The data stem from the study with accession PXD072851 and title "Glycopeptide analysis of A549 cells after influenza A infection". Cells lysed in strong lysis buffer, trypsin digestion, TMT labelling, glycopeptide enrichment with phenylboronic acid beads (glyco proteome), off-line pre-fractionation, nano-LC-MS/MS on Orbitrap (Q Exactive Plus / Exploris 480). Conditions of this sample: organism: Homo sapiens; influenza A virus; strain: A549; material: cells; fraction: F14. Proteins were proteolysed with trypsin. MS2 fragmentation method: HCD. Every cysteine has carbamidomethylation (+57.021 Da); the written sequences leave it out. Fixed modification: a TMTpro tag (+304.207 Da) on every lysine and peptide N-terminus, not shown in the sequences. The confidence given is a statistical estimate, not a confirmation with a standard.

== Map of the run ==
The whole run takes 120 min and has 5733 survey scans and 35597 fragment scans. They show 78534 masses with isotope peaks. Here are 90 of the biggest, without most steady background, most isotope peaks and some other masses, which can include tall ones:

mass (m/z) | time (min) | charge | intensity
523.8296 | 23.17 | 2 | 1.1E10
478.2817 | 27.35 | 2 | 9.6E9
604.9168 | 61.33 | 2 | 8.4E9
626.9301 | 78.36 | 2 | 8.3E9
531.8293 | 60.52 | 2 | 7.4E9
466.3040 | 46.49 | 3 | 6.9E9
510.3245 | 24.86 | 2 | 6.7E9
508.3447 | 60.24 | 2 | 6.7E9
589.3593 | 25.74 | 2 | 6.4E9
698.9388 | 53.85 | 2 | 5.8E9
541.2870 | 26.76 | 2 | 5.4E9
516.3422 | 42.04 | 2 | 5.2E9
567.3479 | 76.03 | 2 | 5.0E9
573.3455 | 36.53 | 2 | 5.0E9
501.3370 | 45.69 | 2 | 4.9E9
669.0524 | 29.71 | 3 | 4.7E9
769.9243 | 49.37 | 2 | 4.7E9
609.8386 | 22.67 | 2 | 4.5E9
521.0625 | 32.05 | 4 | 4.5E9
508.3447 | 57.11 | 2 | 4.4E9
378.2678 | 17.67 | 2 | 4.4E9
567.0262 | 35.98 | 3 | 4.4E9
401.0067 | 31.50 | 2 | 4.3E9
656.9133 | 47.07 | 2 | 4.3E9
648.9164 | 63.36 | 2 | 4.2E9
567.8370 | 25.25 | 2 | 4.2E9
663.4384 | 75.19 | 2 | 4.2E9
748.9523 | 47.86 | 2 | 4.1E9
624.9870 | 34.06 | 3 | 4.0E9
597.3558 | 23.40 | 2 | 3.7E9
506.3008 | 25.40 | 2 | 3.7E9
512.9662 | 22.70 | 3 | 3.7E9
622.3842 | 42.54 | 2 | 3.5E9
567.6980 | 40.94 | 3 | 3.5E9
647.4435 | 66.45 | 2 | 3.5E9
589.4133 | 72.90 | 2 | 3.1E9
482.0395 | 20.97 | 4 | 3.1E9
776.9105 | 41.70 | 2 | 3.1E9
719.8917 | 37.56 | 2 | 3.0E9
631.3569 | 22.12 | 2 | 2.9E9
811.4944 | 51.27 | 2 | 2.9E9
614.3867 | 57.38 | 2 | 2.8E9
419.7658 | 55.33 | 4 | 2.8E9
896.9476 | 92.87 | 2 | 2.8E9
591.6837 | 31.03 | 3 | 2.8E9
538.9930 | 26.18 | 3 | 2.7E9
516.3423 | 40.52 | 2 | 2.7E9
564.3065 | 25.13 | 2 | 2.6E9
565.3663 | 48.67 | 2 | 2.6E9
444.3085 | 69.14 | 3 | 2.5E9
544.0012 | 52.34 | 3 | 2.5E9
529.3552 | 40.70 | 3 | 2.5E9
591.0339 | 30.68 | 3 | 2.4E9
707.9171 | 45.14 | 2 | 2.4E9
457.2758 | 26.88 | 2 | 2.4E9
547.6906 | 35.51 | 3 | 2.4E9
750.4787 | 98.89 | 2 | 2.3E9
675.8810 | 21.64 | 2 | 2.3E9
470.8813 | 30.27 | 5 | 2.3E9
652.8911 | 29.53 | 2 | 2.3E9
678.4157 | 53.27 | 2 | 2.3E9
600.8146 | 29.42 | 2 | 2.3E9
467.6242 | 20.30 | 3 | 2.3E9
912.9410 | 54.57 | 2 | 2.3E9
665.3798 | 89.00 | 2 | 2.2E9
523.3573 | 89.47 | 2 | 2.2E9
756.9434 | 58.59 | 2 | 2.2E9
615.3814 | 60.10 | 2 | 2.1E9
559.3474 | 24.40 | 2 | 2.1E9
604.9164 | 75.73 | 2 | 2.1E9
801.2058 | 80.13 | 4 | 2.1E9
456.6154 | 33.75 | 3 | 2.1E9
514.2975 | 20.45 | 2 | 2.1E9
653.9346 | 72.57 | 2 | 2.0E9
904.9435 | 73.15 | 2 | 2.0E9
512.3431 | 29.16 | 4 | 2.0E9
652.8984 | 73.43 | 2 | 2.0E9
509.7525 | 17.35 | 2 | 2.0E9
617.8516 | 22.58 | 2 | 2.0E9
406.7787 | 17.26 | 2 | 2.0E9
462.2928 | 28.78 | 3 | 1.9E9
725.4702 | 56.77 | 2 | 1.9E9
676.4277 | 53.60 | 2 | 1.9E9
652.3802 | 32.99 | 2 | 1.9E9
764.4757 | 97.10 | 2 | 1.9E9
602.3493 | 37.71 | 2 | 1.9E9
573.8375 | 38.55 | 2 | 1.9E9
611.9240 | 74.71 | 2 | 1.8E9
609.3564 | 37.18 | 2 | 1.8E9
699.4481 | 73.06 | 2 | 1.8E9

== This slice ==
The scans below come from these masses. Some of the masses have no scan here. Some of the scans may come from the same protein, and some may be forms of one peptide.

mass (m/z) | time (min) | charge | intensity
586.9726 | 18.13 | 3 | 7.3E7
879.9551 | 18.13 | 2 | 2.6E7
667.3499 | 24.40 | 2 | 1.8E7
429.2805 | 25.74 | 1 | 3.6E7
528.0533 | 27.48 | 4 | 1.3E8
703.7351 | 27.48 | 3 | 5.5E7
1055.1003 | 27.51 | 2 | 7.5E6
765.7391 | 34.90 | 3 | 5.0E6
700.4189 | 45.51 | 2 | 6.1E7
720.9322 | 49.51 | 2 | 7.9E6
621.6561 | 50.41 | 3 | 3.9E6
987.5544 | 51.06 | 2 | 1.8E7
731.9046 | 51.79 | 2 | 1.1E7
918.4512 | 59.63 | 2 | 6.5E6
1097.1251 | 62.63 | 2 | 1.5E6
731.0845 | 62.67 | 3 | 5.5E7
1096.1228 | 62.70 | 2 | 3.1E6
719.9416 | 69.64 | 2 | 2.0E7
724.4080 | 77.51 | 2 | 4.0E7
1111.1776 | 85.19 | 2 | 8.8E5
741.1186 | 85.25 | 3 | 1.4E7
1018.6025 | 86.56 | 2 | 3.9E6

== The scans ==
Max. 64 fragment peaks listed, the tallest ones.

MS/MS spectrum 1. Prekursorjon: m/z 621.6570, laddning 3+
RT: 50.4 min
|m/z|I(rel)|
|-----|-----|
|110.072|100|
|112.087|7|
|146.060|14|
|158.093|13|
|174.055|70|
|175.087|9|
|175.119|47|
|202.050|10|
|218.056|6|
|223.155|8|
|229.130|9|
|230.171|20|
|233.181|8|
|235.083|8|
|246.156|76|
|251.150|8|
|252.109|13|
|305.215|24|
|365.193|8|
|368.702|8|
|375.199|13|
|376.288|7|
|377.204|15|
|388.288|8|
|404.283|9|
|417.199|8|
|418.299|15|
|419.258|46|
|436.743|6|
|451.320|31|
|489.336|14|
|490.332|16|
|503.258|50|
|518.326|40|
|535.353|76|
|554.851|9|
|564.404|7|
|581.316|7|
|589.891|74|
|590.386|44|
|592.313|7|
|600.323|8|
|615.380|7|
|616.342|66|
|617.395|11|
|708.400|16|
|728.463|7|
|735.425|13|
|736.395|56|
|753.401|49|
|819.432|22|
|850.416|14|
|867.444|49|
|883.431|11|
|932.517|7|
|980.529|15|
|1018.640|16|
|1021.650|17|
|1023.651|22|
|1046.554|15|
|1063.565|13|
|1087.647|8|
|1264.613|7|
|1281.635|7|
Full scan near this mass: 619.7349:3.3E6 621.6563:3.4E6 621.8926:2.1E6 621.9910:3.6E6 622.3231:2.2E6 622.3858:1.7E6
Ions assigned:
imm(H)	110.072
imm(R-NH3)	112.087
y1-NH3	158.093
y1	175.119
HL-CO internal	223.155
y2-NH3	229.130
y2	246.156
HL internal	251.150
NH internal	252.109
intact tag	305.215
INH internal	365.193
y3	375.199
y6++	377.204
b1	419.258
a2	490.332
y4	503.258
b2	518.326
parent-CH4SO+++	600.323
y5	616.342
a3	708.400
b3	736.395
y6	753.401
b4-CH4SO	819.432
y7-NH3	850.416
y7	867.444
b4	883.431
b5-CH4SO	932.517
y8	980.529
b6-CH4SO	1046.554
y9-CH4SO	1063.565
y10-CH4SO	1281.635
What it could be: {"NVW[Dioxidation]M[Oxidation]INHLQEAR": 0.90}

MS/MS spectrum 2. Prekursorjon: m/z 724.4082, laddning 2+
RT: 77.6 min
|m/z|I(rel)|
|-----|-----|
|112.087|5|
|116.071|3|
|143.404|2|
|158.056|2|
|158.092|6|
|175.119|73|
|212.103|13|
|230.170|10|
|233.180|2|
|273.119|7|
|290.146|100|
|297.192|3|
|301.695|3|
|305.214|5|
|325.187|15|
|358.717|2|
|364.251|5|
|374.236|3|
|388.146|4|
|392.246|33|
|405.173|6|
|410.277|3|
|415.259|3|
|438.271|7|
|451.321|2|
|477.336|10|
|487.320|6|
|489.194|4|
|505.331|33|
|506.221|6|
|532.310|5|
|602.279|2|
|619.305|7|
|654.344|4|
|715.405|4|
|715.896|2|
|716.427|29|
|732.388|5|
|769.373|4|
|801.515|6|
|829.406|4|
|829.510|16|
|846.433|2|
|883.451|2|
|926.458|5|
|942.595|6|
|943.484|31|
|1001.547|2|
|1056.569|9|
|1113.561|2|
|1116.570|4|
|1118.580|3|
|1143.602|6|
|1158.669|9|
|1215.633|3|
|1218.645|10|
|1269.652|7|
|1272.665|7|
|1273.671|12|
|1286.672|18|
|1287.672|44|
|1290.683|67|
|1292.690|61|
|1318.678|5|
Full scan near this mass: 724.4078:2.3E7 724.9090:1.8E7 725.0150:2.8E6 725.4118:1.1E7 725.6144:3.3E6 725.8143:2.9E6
Ions assigned:
imm(R-NH3)	112.087
y1-NH3	158.092
y1	175.119
PN internal	212.103
y2-NH3	273.119
y2	290.146
intact tag	305.214
LPN internal	325.187
a1	364.251
y3-NH3	388.146
b1	392.246
y3	405.173
LPNI internal	438.271
a2	477.336
b2-H2O	487.320
y4-NH3	489.194
b2	505.331
y4	506.221
y5-NH3	602.279
y5	619.305
PNILTD internal	654.344
parent-H2O++	715.405
parent-NH3++	715.896
b4	716.427
y6	732.388
a5	801.515
y7-NH3	829.406
b5	829.510
y7	846.433
y8-NH3	926.458
b6	942.595
y8	943.484
y9	1056.569
b8	1158.669
What it could be: {"SLPNILTDDR": 0.99}

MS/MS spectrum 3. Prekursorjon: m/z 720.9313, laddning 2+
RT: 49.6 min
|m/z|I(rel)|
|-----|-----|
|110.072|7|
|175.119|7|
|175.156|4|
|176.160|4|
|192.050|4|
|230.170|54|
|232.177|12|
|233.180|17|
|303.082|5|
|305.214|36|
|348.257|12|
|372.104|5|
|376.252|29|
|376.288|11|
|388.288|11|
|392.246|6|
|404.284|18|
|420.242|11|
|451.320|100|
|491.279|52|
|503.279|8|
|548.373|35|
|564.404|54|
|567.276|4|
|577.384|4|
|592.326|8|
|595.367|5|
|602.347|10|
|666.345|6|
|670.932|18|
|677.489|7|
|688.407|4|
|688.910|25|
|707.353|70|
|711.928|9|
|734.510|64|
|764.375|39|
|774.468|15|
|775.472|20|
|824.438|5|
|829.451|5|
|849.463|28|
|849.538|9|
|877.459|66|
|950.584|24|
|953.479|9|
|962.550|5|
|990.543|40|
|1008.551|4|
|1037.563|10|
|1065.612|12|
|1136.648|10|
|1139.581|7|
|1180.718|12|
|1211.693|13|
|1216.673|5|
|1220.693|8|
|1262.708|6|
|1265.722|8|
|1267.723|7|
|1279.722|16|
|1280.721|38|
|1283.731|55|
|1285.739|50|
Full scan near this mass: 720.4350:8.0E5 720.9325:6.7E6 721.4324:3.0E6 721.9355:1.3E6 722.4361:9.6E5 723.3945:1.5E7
Ions assigned:
intact tag	305.214
a1	348.257
b1	376.252
y1	451.320
b2	491.279
y2	564.404
b3	592.326
y3	677.489
b4	707.353
parent-H2O++	711.928
y4	734.510
b5	764.375
a6	849.463
y5	849.538
b6	877.459
y6	950.584
a7	962.550
b7	990.543
y7	1065.612
What it could be: {"ADTN[Deamidated]GIIK": 0.99}

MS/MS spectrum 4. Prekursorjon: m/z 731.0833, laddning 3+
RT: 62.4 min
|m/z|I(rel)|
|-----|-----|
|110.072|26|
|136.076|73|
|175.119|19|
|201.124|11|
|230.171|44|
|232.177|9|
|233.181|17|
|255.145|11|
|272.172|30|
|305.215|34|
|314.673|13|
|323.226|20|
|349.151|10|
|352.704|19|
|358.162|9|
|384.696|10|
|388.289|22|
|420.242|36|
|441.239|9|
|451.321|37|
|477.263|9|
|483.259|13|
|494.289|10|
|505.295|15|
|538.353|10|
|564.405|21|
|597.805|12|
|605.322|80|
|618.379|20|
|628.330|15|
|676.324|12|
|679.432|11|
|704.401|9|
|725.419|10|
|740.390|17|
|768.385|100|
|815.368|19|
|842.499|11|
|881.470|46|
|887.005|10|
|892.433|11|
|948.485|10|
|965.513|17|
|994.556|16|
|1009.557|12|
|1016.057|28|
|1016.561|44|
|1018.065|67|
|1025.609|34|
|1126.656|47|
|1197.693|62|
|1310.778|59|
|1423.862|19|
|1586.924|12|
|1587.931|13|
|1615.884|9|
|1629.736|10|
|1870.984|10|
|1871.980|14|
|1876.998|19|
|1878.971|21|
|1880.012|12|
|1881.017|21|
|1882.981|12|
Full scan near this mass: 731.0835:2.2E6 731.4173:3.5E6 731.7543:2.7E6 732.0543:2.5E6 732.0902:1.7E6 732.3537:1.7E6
Ions assigned:
imm(Y)	136.076
y1	175.119
y2-NH3	255.145
y2	272.172
intact tag	305.215
GQY internal	349.151
b1	420.242
b2	477.263
b3	605.322
a4	740.390
b4	768.385
b5	881.470
b6	994.556
y6	1025.609
y7	1126.656
y8	1197.693
y9	1310.778
y10	1423.862
y11	1586.924
y11 isotope	1587.931
What it could be: {"DGQYILATGTYKPR": 0.99}
Probable second peptide in the scan: RQDFNPCEYDLK (3+), giving y1 451.321, y2 564.405, y3 679.432, b3 704.401, y4 842.499, b5 965.513, b10 1629.736

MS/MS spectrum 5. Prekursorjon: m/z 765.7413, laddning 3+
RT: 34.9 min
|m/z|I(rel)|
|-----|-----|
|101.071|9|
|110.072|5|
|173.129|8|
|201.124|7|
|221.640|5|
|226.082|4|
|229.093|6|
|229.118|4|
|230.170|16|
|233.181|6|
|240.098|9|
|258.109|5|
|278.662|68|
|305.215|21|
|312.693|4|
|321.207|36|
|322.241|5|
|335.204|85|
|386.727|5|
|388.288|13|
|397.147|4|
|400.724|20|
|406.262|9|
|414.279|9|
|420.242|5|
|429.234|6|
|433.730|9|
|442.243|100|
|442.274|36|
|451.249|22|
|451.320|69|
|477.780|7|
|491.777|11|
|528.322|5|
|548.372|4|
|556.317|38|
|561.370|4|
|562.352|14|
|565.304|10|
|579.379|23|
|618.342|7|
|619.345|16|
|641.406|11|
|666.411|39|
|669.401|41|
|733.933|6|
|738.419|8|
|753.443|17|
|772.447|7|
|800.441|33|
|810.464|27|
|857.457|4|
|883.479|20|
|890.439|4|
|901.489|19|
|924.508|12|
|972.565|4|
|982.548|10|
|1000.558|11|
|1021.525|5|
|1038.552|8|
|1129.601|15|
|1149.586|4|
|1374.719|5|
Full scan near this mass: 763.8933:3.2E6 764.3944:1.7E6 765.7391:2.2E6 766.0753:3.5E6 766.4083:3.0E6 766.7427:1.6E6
Ions assigned:
imm(Q)	101.071
imm(H)	110.072
TV-CO internal	173.129
TV internal	201.124
b1++	221.640
NN internal	229.093
VE internal	229.118
EQ-H2O internal	240.098
EQ internal	258.109
b2++	278.662
intact tag	305.215
b3++	335.204
b4++	400.724
a1	414.279
b5-H2O++	442.243
b1	442.274
b5++	451.249
y1	451.320
b6-H2O++	491.777
a2	528.322
b2	556.317
y2-H2O	561.370
y2-NH3	562.352
b7++	565.304
y2	579.379
a3	641.406
y3	666.411
b3	669.401
y4	753.443
a4	772.447
b4	800.441
y5	810.464
b5-H2O	883.479
b5	901.489
y6	924.508
a6	972.565
b6-H2O	982.548
b6	1000.558
y7-NH3	1021.525
y7	1038.552
b7	1129.601
y8-NH3	1149.586
What it could be: {"HNLMTVEQNNGSSQK": 0.99}

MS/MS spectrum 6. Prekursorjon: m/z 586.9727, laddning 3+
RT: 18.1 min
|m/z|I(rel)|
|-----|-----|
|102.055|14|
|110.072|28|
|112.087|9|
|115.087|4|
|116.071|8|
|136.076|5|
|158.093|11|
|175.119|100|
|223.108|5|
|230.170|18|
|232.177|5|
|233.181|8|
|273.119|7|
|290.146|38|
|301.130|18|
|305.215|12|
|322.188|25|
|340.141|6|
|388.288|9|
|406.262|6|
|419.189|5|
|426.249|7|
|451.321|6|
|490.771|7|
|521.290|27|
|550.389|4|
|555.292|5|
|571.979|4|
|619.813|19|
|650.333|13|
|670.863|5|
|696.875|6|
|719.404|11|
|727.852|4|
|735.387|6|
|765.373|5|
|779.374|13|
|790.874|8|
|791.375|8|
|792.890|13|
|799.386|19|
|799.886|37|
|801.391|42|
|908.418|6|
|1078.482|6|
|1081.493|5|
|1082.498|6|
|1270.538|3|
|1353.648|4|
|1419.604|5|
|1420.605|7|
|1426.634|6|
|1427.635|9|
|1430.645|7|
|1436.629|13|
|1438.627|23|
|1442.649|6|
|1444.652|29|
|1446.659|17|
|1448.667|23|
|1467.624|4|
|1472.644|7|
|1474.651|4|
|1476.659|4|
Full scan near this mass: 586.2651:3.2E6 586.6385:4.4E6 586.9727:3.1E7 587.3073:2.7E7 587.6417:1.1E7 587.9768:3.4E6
Ions assigned:
imm(E)	102.055
imm(R-NH3)	112.087
y1-NH3	158.093
y1	175.119
y2-NH3	273.119
y2	290.146
intact tag	305.215
b1	406.262
y3	419.189
y4++	426.249
y5++	490.771
b2	521.290
y6++	555.292
y7++	619.813
b3	650.333
b6++	670.863
b7++	735.387
b4	779.374
b5	908.418
y8	1353.648
What it could be: {"TDEEEKEDR": 0.99}

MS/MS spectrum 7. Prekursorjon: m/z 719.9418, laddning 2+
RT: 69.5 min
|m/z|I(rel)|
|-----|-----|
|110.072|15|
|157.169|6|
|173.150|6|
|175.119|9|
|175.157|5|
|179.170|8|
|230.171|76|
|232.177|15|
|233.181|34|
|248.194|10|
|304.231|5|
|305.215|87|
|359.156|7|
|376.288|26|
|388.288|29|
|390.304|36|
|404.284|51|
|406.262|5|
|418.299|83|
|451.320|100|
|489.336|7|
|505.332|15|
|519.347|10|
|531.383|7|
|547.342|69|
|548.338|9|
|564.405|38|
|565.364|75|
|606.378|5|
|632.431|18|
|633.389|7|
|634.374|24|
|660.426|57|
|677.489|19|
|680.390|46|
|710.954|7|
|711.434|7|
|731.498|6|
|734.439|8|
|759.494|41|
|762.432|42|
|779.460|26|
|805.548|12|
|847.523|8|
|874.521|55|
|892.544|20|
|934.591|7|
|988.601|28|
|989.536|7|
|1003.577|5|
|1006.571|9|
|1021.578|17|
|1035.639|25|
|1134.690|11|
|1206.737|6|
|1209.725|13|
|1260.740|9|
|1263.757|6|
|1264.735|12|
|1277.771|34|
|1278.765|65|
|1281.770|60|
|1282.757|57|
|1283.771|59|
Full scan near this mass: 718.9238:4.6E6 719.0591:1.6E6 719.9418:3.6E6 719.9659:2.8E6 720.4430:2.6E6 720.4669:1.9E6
Ions assigned:
intact tag	305.215
a1	390.304
b1	418.299
y1	451.320
a2	519.347
b2	547.342
y2-NH3	548.338
y2	565.364
a3	632.431
b3	660.426
y3	680.390
parent-NH3++	711.434
a4	731.498
b4	759.494
y4-NH3	762.432
y4	779.460
b5	874.521
y5	892.544
y6-H2O	1003.577
y6	1021.578
What it could be: {"LELVDNK": 0.99}

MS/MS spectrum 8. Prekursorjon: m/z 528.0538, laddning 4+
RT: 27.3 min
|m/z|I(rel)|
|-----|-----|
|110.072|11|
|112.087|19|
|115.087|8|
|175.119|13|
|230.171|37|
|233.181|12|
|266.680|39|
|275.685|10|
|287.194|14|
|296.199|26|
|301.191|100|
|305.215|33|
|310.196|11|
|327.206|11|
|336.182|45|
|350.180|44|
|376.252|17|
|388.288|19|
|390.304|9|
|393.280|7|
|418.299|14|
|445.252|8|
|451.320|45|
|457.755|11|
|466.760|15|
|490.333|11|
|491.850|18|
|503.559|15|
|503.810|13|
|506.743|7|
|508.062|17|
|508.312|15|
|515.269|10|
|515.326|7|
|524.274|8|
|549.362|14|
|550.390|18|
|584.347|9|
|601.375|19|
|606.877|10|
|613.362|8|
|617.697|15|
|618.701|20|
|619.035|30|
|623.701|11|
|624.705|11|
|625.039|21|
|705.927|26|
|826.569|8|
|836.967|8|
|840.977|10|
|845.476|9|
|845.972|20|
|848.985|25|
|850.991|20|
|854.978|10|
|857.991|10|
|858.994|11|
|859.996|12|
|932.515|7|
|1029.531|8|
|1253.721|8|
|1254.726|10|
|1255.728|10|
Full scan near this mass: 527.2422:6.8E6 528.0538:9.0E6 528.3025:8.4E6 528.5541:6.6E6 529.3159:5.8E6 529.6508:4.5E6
Ions assigned:
imm(R-NH3)	112.087
b2++	266.680
b3-H3PO4++	301.191
intact tag	305.215
b3++	350.180
b1	376.252
y1	451.320
b6-H3PO4++	457.755
y3++	491.850
parent-H3PO4++++	503.559
parent-H3PO4++++ isotope	503.810
b6++	506.743
b7-H3PO4++	515.269
b2-NH3	515.326
y4++	549.362
y2	550.390
b3-H3PO4	601.375
y5++	606.877
y7++	705.927
b7-H3PO4	1029.531
What it could be: {"ARS[Phospho]PTDDKVK": 0.99}

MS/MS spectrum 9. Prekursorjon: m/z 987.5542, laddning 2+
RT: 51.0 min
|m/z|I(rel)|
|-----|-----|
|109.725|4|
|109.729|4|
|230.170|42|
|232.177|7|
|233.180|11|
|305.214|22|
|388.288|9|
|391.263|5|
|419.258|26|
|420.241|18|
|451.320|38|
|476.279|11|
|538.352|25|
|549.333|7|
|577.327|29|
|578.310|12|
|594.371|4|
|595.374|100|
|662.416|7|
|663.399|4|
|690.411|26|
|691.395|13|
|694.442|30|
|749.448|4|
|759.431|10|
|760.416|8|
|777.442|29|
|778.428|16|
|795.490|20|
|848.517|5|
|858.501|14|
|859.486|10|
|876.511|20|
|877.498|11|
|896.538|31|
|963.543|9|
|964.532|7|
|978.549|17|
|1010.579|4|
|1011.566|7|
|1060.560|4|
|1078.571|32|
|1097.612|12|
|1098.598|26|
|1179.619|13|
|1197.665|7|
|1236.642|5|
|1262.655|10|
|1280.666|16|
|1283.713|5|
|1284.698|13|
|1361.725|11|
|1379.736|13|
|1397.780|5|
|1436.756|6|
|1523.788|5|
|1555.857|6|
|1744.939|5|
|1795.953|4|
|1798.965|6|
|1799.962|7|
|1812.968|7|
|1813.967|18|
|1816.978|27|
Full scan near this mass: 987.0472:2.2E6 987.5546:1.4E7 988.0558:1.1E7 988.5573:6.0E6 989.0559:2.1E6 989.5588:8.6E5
Ions assigned:
intact tag	305.214
a1	391.263
b1	419.258
y1	451.320
b2	476.279
y2	538.352
a3	549.333
b3	577.327
y3	595.374
a4	662.416
b4	690.411
y4	694.442
a5	749.448
b5-H2O	759.431
b5-NH3	760.416
b5	777.442
y13++	778.428
y5	795.490
a6	848.517
b6-H2O	858.501
b6-NH3	859.486
b6	876.511
y6	896.538
b7	963.543
parent-H2O++	978.549
y7	1011.566
b8-H2O	1060.560
b8	1078.571
y8	1098.598
b9	1179.619
y9	1197.665
b10-H2O	1262.655
b10	1280.666
y10	1284.698
b11-H2O	1361.725
b11	1379.736
y11	1397.780
b12	1436.756
b13	1523.788
y13	1555.857
What it could be: {"NGTLSVSDTTVGSK": 0.99}

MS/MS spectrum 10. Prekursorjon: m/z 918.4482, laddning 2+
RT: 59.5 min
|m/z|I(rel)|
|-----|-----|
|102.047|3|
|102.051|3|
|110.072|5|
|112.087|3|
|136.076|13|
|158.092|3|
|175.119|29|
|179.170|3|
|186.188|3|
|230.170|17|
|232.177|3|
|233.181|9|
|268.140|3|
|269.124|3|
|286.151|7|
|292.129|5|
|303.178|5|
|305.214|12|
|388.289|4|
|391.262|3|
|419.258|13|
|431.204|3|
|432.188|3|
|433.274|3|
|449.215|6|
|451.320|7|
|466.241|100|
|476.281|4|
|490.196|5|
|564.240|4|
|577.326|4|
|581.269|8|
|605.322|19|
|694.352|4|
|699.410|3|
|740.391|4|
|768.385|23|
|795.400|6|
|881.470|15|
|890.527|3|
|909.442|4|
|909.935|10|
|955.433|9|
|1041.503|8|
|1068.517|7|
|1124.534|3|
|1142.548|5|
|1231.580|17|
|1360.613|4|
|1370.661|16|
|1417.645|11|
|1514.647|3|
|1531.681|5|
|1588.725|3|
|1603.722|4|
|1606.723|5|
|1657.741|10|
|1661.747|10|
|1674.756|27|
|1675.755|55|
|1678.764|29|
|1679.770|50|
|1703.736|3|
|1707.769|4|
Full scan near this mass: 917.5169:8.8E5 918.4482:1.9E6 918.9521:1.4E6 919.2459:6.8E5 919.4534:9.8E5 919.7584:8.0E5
Ions assigned:
imm(R-NH3)	112.087
imm(Y)	136.076
y1-NH3	158.092
y1	175.119
y2-NH3	286.151
YQ internal	292.129
y2	303.178
intact tag	305.214
a1	391.262
b1	419.258
y3-NH3	449.215
y3	466.241
b2	476.281
CTLD internal	490.196
y4-NH3	564.240
a3	577.326
y4	581.269
b3	605.322
y5	694.352
a4	740.391
b4	768.385
y6	795.400
b5	881.470
parent-H2O++	909.442
parent-NH3++	909.935
y7	955.433
b6	1041.503
y8	1068.517
b7-H2O	1124.534
b7	1142.548
y9	1231.580
y10	1360.613
b9	1370.661
y11	1417.645
What it could be: {"NGEYLCTLDYQR": 0.99}

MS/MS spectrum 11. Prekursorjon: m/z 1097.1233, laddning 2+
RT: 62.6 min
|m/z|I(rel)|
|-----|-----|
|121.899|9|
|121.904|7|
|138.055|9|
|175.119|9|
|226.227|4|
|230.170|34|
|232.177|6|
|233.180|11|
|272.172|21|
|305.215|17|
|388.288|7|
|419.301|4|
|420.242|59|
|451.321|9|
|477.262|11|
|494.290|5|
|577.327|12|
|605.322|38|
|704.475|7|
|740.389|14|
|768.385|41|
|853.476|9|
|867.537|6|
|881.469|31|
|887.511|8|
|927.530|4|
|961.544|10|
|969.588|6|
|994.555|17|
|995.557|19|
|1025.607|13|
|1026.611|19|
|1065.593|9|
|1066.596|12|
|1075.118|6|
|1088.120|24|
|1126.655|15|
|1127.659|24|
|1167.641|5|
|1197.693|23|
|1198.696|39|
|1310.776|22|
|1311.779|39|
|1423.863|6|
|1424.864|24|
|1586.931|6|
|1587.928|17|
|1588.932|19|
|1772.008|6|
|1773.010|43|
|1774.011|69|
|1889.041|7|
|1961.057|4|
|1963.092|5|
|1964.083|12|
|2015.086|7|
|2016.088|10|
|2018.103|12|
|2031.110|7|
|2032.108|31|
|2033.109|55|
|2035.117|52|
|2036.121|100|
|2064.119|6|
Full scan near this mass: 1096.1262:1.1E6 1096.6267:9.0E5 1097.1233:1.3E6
Ions assigned:
y1	175.119
y2	272.172
intact tag	305.215
b1	420.242
b2	477.262
a3	577.327
b3	605.322
y3	704.475
a4	740.389
b4	768.385
a5	853.476
y4	867.537
b5	881.469
b6	994.555
b6 isotope	995.557
y6	1025.607
y6 isotope	1026.611
b7	1065.593
b7 isotope	1066.596
y7	1126.655
y7 isotope	1127.659
y8	1197.693
y8 isotope	1198.696
y9	1310.776
y9 isotope	1311.779
y10	1423.863
y10 isotope	1424.864
y11	1586.931
y11 isotope	1587.928
y11 2nd isotope	1588.932
y13	1772.008
y13 isotope	1773.010
y13 2nd isotope	1774.011
What it could be: {"DGQYILATGTYKPR with an M+2 precursor": 0.99}

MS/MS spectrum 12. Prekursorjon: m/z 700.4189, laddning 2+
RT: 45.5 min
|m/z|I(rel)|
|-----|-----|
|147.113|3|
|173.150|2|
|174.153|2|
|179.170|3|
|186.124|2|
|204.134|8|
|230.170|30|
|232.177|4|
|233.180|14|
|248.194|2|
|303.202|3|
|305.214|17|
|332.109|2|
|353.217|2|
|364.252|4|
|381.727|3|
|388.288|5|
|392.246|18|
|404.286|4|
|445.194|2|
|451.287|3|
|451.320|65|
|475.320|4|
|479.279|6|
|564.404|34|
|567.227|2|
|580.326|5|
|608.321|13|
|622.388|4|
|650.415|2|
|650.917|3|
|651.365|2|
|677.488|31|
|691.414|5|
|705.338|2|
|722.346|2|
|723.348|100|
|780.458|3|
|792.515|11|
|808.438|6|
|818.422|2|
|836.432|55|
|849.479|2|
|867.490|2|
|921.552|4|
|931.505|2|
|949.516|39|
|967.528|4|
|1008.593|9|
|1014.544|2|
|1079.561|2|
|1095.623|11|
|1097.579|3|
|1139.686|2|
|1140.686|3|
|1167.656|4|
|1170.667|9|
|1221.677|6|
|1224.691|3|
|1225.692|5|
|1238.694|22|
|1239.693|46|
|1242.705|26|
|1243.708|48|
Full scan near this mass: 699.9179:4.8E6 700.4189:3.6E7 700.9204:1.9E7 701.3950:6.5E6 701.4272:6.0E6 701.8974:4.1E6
Ions assigned:
intact tag	305.214
SED internal	332.109
a1	364.252
b1	392.246
SEDI internal	445.194
a2	451.287
y1	451.320
b2	479.279
y2	564.404
a3	580.326
b3	608.321
y3	677.488
parent-H2O++	691.414
b4-H2O	705.338
b4	723.348
y4	792.515
a5	808.438
b5-H2O	818.422
b5	836.432
y5	921.552
b6-H2O	931.505
b6	949.516
y6	1008.593
What it could be: {"SSEDIIK": 0.75, "SSEDILK": 0.20}
The I/L forms fit the peaks equally well.

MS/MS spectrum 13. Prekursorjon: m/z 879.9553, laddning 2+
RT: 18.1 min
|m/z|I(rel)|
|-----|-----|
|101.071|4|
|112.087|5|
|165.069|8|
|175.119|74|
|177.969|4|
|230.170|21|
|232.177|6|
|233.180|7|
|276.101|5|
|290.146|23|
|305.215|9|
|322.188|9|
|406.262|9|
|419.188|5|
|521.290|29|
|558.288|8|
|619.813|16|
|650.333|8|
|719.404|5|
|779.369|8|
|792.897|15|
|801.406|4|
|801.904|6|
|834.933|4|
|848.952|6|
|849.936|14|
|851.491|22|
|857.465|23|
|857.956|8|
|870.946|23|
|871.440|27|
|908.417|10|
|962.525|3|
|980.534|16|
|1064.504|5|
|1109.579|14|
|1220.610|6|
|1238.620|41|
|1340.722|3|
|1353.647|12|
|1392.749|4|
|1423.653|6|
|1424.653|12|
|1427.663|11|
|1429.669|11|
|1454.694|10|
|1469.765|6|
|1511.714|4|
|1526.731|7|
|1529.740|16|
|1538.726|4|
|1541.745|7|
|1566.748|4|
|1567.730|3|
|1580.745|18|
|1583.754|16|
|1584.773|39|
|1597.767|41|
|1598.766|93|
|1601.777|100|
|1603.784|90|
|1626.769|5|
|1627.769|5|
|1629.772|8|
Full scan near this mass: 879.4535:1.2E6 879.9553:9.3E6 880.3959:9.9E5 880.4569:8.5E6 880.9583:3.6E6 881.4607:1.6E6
The same neutral mass as scan 6, in a different charge state and at about the same time. The peaks in common include scan 6's b3, b4, b5, y1, y2, y3, y7++ and y8.
Ions assigned:
imm(R-NH3)	112.087
y1	175.119
y2	290.146
intact tag	305.215
b1	406.262
y3	419.188
b2	521.290
y7++	619.813
b3	650.333
b4	779.369
b8++	792.897
y4	851.491
parent-H2O++	870.946
parent-NH3++	871.440
b5	908.417
y5-H2O	962.525
y5	980.534
y6	1109.579
y7-H2O	1220.610
y7	1238.620
b6	1340.722
y8	1353.647
b7	1469.765
What it could be: {"TDEEEKEDR": 0.99}

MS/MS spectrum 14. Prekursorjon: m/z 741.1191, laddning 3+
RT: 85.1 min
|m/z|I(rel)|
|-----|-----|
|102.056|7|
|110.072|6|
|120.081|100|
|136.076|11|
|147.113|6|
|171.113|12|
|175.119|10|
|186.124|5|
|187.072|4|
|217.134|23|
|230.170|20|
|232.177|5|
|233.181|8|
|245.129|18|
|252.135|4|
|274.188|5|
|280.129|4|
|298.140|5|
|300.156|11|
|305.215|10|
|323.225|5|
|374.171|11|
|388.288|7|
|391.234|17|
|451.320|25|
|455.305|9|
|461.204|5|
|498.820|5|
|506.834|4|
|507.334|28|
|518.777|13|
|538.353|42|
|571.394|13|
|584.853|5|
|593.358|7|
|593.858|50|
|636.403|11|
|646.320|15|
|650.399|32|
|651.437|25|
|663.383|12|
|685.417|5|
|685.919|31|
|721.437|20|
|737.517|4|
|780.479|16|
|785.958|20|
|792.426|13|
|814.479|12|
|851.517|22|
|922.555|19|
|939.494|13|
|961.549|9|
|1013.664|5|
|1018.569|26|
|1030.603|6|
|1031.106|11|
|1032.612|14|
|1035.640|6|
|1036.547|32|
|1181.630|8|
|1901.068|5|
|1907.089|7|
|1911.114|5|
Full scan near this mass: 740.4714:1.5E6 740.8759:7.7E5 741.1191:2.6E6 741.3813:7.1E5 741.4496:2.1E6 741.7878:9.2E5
Ions assigned:
imm(E)	102.056
intact tag	305.215
y1	451.320
b3++	455.305
b4++	498.820
y2	538.353
b5-H2O++	584.853
b5++	593.858
b6++	650.399
y3	651.437
b7++	685.919
b8++	721.437
b1	737.517
y4	780.479
b9++	785.958
y5	851.517
y6	922.555
y7	1035.640
What it could be: {"KTASW[Trp->Kynurenin]LAAELSK": 0.90}

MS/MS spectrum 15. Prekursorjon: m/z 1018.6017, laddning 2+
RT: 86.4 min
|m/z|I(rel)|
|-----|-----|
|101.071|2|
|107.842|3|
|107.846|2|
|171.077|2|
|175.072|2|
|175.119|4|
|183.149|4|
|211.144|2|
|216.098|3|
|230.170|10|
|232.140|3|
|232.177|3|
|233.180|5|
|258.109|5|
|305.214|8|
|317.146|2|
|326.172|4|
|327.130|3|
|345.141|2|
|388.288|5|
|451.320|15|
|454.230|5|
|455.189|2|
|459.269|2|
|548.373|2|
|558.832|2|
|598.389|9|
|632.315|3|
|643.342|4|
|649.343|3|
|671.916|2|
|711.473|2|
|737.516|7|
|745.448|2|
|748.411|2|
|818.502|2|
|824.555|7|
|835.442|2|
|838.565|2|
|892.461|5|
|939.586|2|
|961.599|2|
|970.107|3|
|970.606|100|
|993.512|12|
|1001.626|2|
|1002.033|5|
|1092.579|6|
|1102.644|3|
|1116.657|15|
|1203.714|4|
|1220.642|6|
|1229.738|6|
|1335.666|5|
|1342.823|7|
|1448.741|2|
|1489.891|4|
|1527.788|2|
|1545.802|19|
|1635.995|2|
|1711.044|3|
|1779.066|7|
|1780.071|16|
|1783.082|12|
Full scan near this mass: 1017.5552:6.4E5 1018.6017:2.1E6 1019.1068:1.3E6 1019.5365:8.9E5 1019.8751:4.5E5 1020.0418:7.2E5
Ions assigned: none made
What it could be: unknown

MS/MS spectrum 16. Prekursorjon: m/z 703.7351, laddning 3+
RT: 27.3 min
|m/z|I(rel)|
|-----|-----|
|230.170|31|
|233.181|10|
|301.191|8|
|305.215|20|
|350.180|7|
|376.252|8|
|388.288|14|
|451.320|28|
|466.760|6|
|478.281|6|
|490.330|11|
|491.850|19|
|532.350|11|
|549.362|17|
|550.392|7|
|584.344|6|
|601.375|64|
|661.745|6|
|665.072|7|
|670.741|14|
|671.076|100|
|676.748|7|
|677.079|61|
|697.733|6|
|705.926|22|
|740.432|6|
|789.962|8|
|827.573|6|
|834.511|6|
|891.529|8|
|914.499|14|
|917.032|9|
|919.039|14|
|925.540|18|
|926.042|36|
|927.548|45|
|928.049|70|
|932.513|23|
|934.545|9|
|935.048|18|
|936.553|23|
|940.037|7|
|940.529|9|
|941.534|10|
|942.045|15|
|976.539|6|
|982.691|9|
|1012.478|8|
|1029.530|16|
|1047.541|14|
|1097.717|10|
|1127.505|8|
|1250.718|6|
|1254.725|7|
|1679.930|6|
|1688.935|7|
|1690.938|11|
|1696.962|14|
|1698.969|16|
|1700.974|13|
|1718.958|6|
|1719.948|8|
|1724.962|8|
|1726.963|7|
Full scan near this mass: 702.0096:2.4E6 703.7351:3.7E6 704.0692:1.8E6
The same neutral mass as scan 8, in a different charge state and at about the same time. Shared peaks include that scan's b1, b3++, y1, y2, y3++, y4++ and y7++.
Ions assigned:
b3-H3PO4++	301.191
intact tag	305.215
b3++	350.180
b1	376.252
y1	451.320
y3++	491.850
b2	532.350
y4++	549.362
y2	550.392
b3-H3PO4	601.375
parent-H3PO4+++	671.076
parent-H2O+++	697.733
y7++	705.926
y8-H3PO4++	740.432
b6-H3PO4	914.499
y3	982.691
b6	1012.478
b7-H3PO4	1029.530
y4	1097.717
b7	1127.505
What it could be: {"ARS[Phospho]PTDDKVK": 0.99}

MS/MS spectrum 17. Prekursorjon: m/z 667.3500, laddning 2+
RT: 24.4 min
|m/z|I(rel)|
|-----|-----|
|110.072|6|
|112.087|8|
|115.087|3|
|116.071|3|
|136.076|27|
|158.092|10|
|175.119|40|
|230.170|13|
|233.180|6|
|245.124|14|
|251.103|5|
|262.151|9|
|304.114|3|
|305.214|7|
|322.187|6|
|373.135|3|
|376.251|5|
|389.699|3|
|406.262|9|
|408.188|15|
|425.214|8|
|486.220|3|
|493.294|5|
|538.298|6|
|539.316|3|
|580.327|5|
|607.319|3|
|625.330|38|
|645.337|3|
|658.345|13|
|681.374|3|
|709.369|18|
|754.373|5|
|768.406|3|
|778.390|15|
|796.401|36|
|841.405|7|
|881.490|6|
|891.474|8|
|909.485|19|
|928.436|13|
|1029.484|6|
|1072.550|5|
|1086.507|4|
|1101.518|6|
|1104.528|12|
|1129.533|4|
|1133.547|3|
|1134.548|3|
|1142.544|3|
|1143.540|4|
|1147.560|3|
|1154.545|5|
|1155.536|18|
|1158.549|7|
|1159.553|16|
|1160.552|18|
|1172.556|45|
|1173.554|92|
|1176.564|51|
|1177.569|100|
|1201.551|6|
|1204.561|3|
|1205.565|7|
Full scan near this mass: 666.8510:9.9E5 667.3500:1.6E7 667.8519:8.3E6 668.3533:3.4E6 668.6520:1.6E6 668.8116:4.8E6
Ions assigned:
imm(R-NH3)	112.087
imm(Y)	136.076
y1-NH3	158.092
y1	175.119
y2-NH3	245.124
y2	262.151
SSE internal	304.114
intact tag	305.214
b1	406.262
y3-NH3	408.188
y3	425.214
b2	493.294
y4	538.298
b3	580.327
y5-H2O	607.319
y5	625.330
parent-H2O++	658.345
a4	681.374
b4	709.369
y6	754.373
a5	768.406
b5-H2O	778.390
b5	796.401
y7	841.405
a6	881.490
b6-H2O	891.474
b6	909.485
y8	928.436
b7	1072.550
What it could be: {"TSSESIYSR": 0.99}

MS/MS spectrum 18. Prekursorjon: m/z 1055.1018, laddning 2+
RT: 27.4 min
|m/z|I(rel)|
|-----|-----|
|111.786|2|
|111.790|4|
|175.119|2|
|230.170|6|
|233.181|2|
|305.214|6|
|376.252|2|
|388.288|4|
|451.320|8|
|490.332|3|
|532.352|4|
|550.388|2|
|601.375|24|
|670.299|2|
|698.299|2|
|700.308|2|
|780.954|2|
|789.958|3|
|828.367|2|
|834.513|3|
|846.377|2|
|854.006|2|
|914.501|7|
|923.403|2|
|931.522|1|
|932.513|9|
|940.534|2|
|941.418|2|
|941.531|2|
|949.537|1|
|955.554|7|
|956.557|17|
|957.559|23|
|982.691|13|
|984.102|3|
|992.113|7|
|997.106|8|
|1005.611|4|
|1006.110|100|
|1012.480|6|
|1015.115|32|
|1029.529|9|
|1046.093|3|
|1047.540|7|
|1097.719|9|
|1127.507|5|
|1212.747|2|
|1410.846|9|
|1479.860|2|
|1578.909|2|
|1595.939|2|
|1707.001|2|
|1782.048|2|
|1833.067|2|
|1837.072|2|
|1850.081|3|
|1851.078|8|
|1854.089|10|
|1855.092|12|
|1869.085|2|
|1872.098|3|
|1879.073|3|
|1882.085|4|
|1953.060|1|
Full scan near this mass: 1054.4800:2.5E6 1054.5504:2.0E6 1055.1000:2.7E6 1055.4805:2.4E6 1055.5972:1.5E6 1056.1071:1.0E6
Same neutral mass as scan 8, at another charge and at about the same time. Recurring here: scan 8's b1, y1 and y2.
Ions assigned:
intact tag	305.214
b1	376.252
y1	451.320
b2	532.352
y2	550.388
b3-H3PO4	601.375
b9-H3PO4++	780.954
b6-H3PO4	914.501
y3	982.691
parent-H3PO4++	1006.110
b6	1012.480
b7-H3PO4	1029.529
parent-H2O++	1046.093
y4	1097.719
b7	1127.507
y5	1212.747
y7	1410.846
y8-H3PO4	1479.860
What it could be: {"ARS[Phospho]PTDDKVK": 0.99}

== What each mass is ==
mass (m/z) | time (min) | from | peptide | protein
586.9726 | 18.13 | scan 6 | TDEEEKEDR | DDX19A (or a close relative)
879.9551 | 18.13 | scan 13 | TDEEEKEDR | DDX19A (or a close relative)
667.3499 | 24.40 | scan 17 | TSSESIYSR | ABLIM1
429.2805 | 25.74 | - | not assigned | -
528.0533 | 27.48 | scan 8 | ARS[Phospho]PTDDKVK | PRP4K
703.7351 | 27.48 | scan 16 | ARS[Phospho]PTDDKVK | PRP4K
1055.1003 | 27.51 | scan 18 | ARS[Phospho]PTDDKVK | PRP4K
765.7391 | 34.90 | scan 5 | HNLMTVEQNNGSSQK | PRP4K
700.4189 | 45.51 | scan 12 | SSEDIIK (I or L uncertain) | ABLIM1 (or a close relative)
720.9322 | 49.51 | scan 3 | ADTN[Deamidated]GIIK | DDX19A
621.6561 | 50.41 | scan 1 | NVW[Dioxidation]M[Oxidation]INHLQEAR | ZDHHC17
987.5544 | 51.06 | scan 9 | NGTLSVSDTTVGSK | NOL10
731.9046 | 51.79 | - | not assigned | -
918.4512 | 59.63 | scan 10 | NGEYLCTLDYQR | ABLIM1
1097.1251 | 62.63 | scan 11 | DGQYILATGTYKPR with an M+2 precursor | NOL10
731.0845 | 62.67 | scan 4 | DGQYILATGTYKPR | NOL10
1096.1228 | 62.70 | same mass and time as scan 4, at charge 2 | DGQYILATGTYKPR | NOL10
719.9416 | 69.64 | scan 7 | LELVDNK | PRP4K
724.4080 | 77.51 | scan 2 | SLPNILTDDR | NOL10
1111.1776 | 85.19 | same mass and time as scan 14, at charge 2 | KTASW[Trp->Kynurenin]LAAELSK | DDX19A (or a close relative)
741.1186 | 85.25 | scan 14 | KTASW[Trp->Kynurenin]LAAELSK | DDX19A (or a close relative)
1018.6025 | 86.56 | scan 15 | not assigned | -

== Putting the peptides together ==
- Scans 2, 4, 9 and 11: 3 peptides of Nucleolar protein 10 (NOL10, Q9BSC4). These scans cover residues 63-76, 475-484 and 628-641 of its 688 residues.
- Scans 3, 6, 13 and 14: 3 peptides of ATP-dependent RNA helicase DDX19A (DDX19A, Q9NUU7). These scans cover residues 32-39, 47-55 and 343-354 of its 478 residues. 2 of the peptides could also come from a close relative.
- Scans 5, 7, 8, 16 and 18: 3 peptides of Serine/threonine-protein kinase PRP4 homolog (PRP4K, Q13523). These scans cover residues 171-177, 255-264 and 611-625 of its 1007 residues.
- Scans 10, 12 and 17: 3 peptides of Actin-binding LIM protein 1 (ABLIM1, O14639). These scans cover residues 141-152, 351-359 and 540-546 of its 778 residues. 1 of the peptides could also come from a close relative.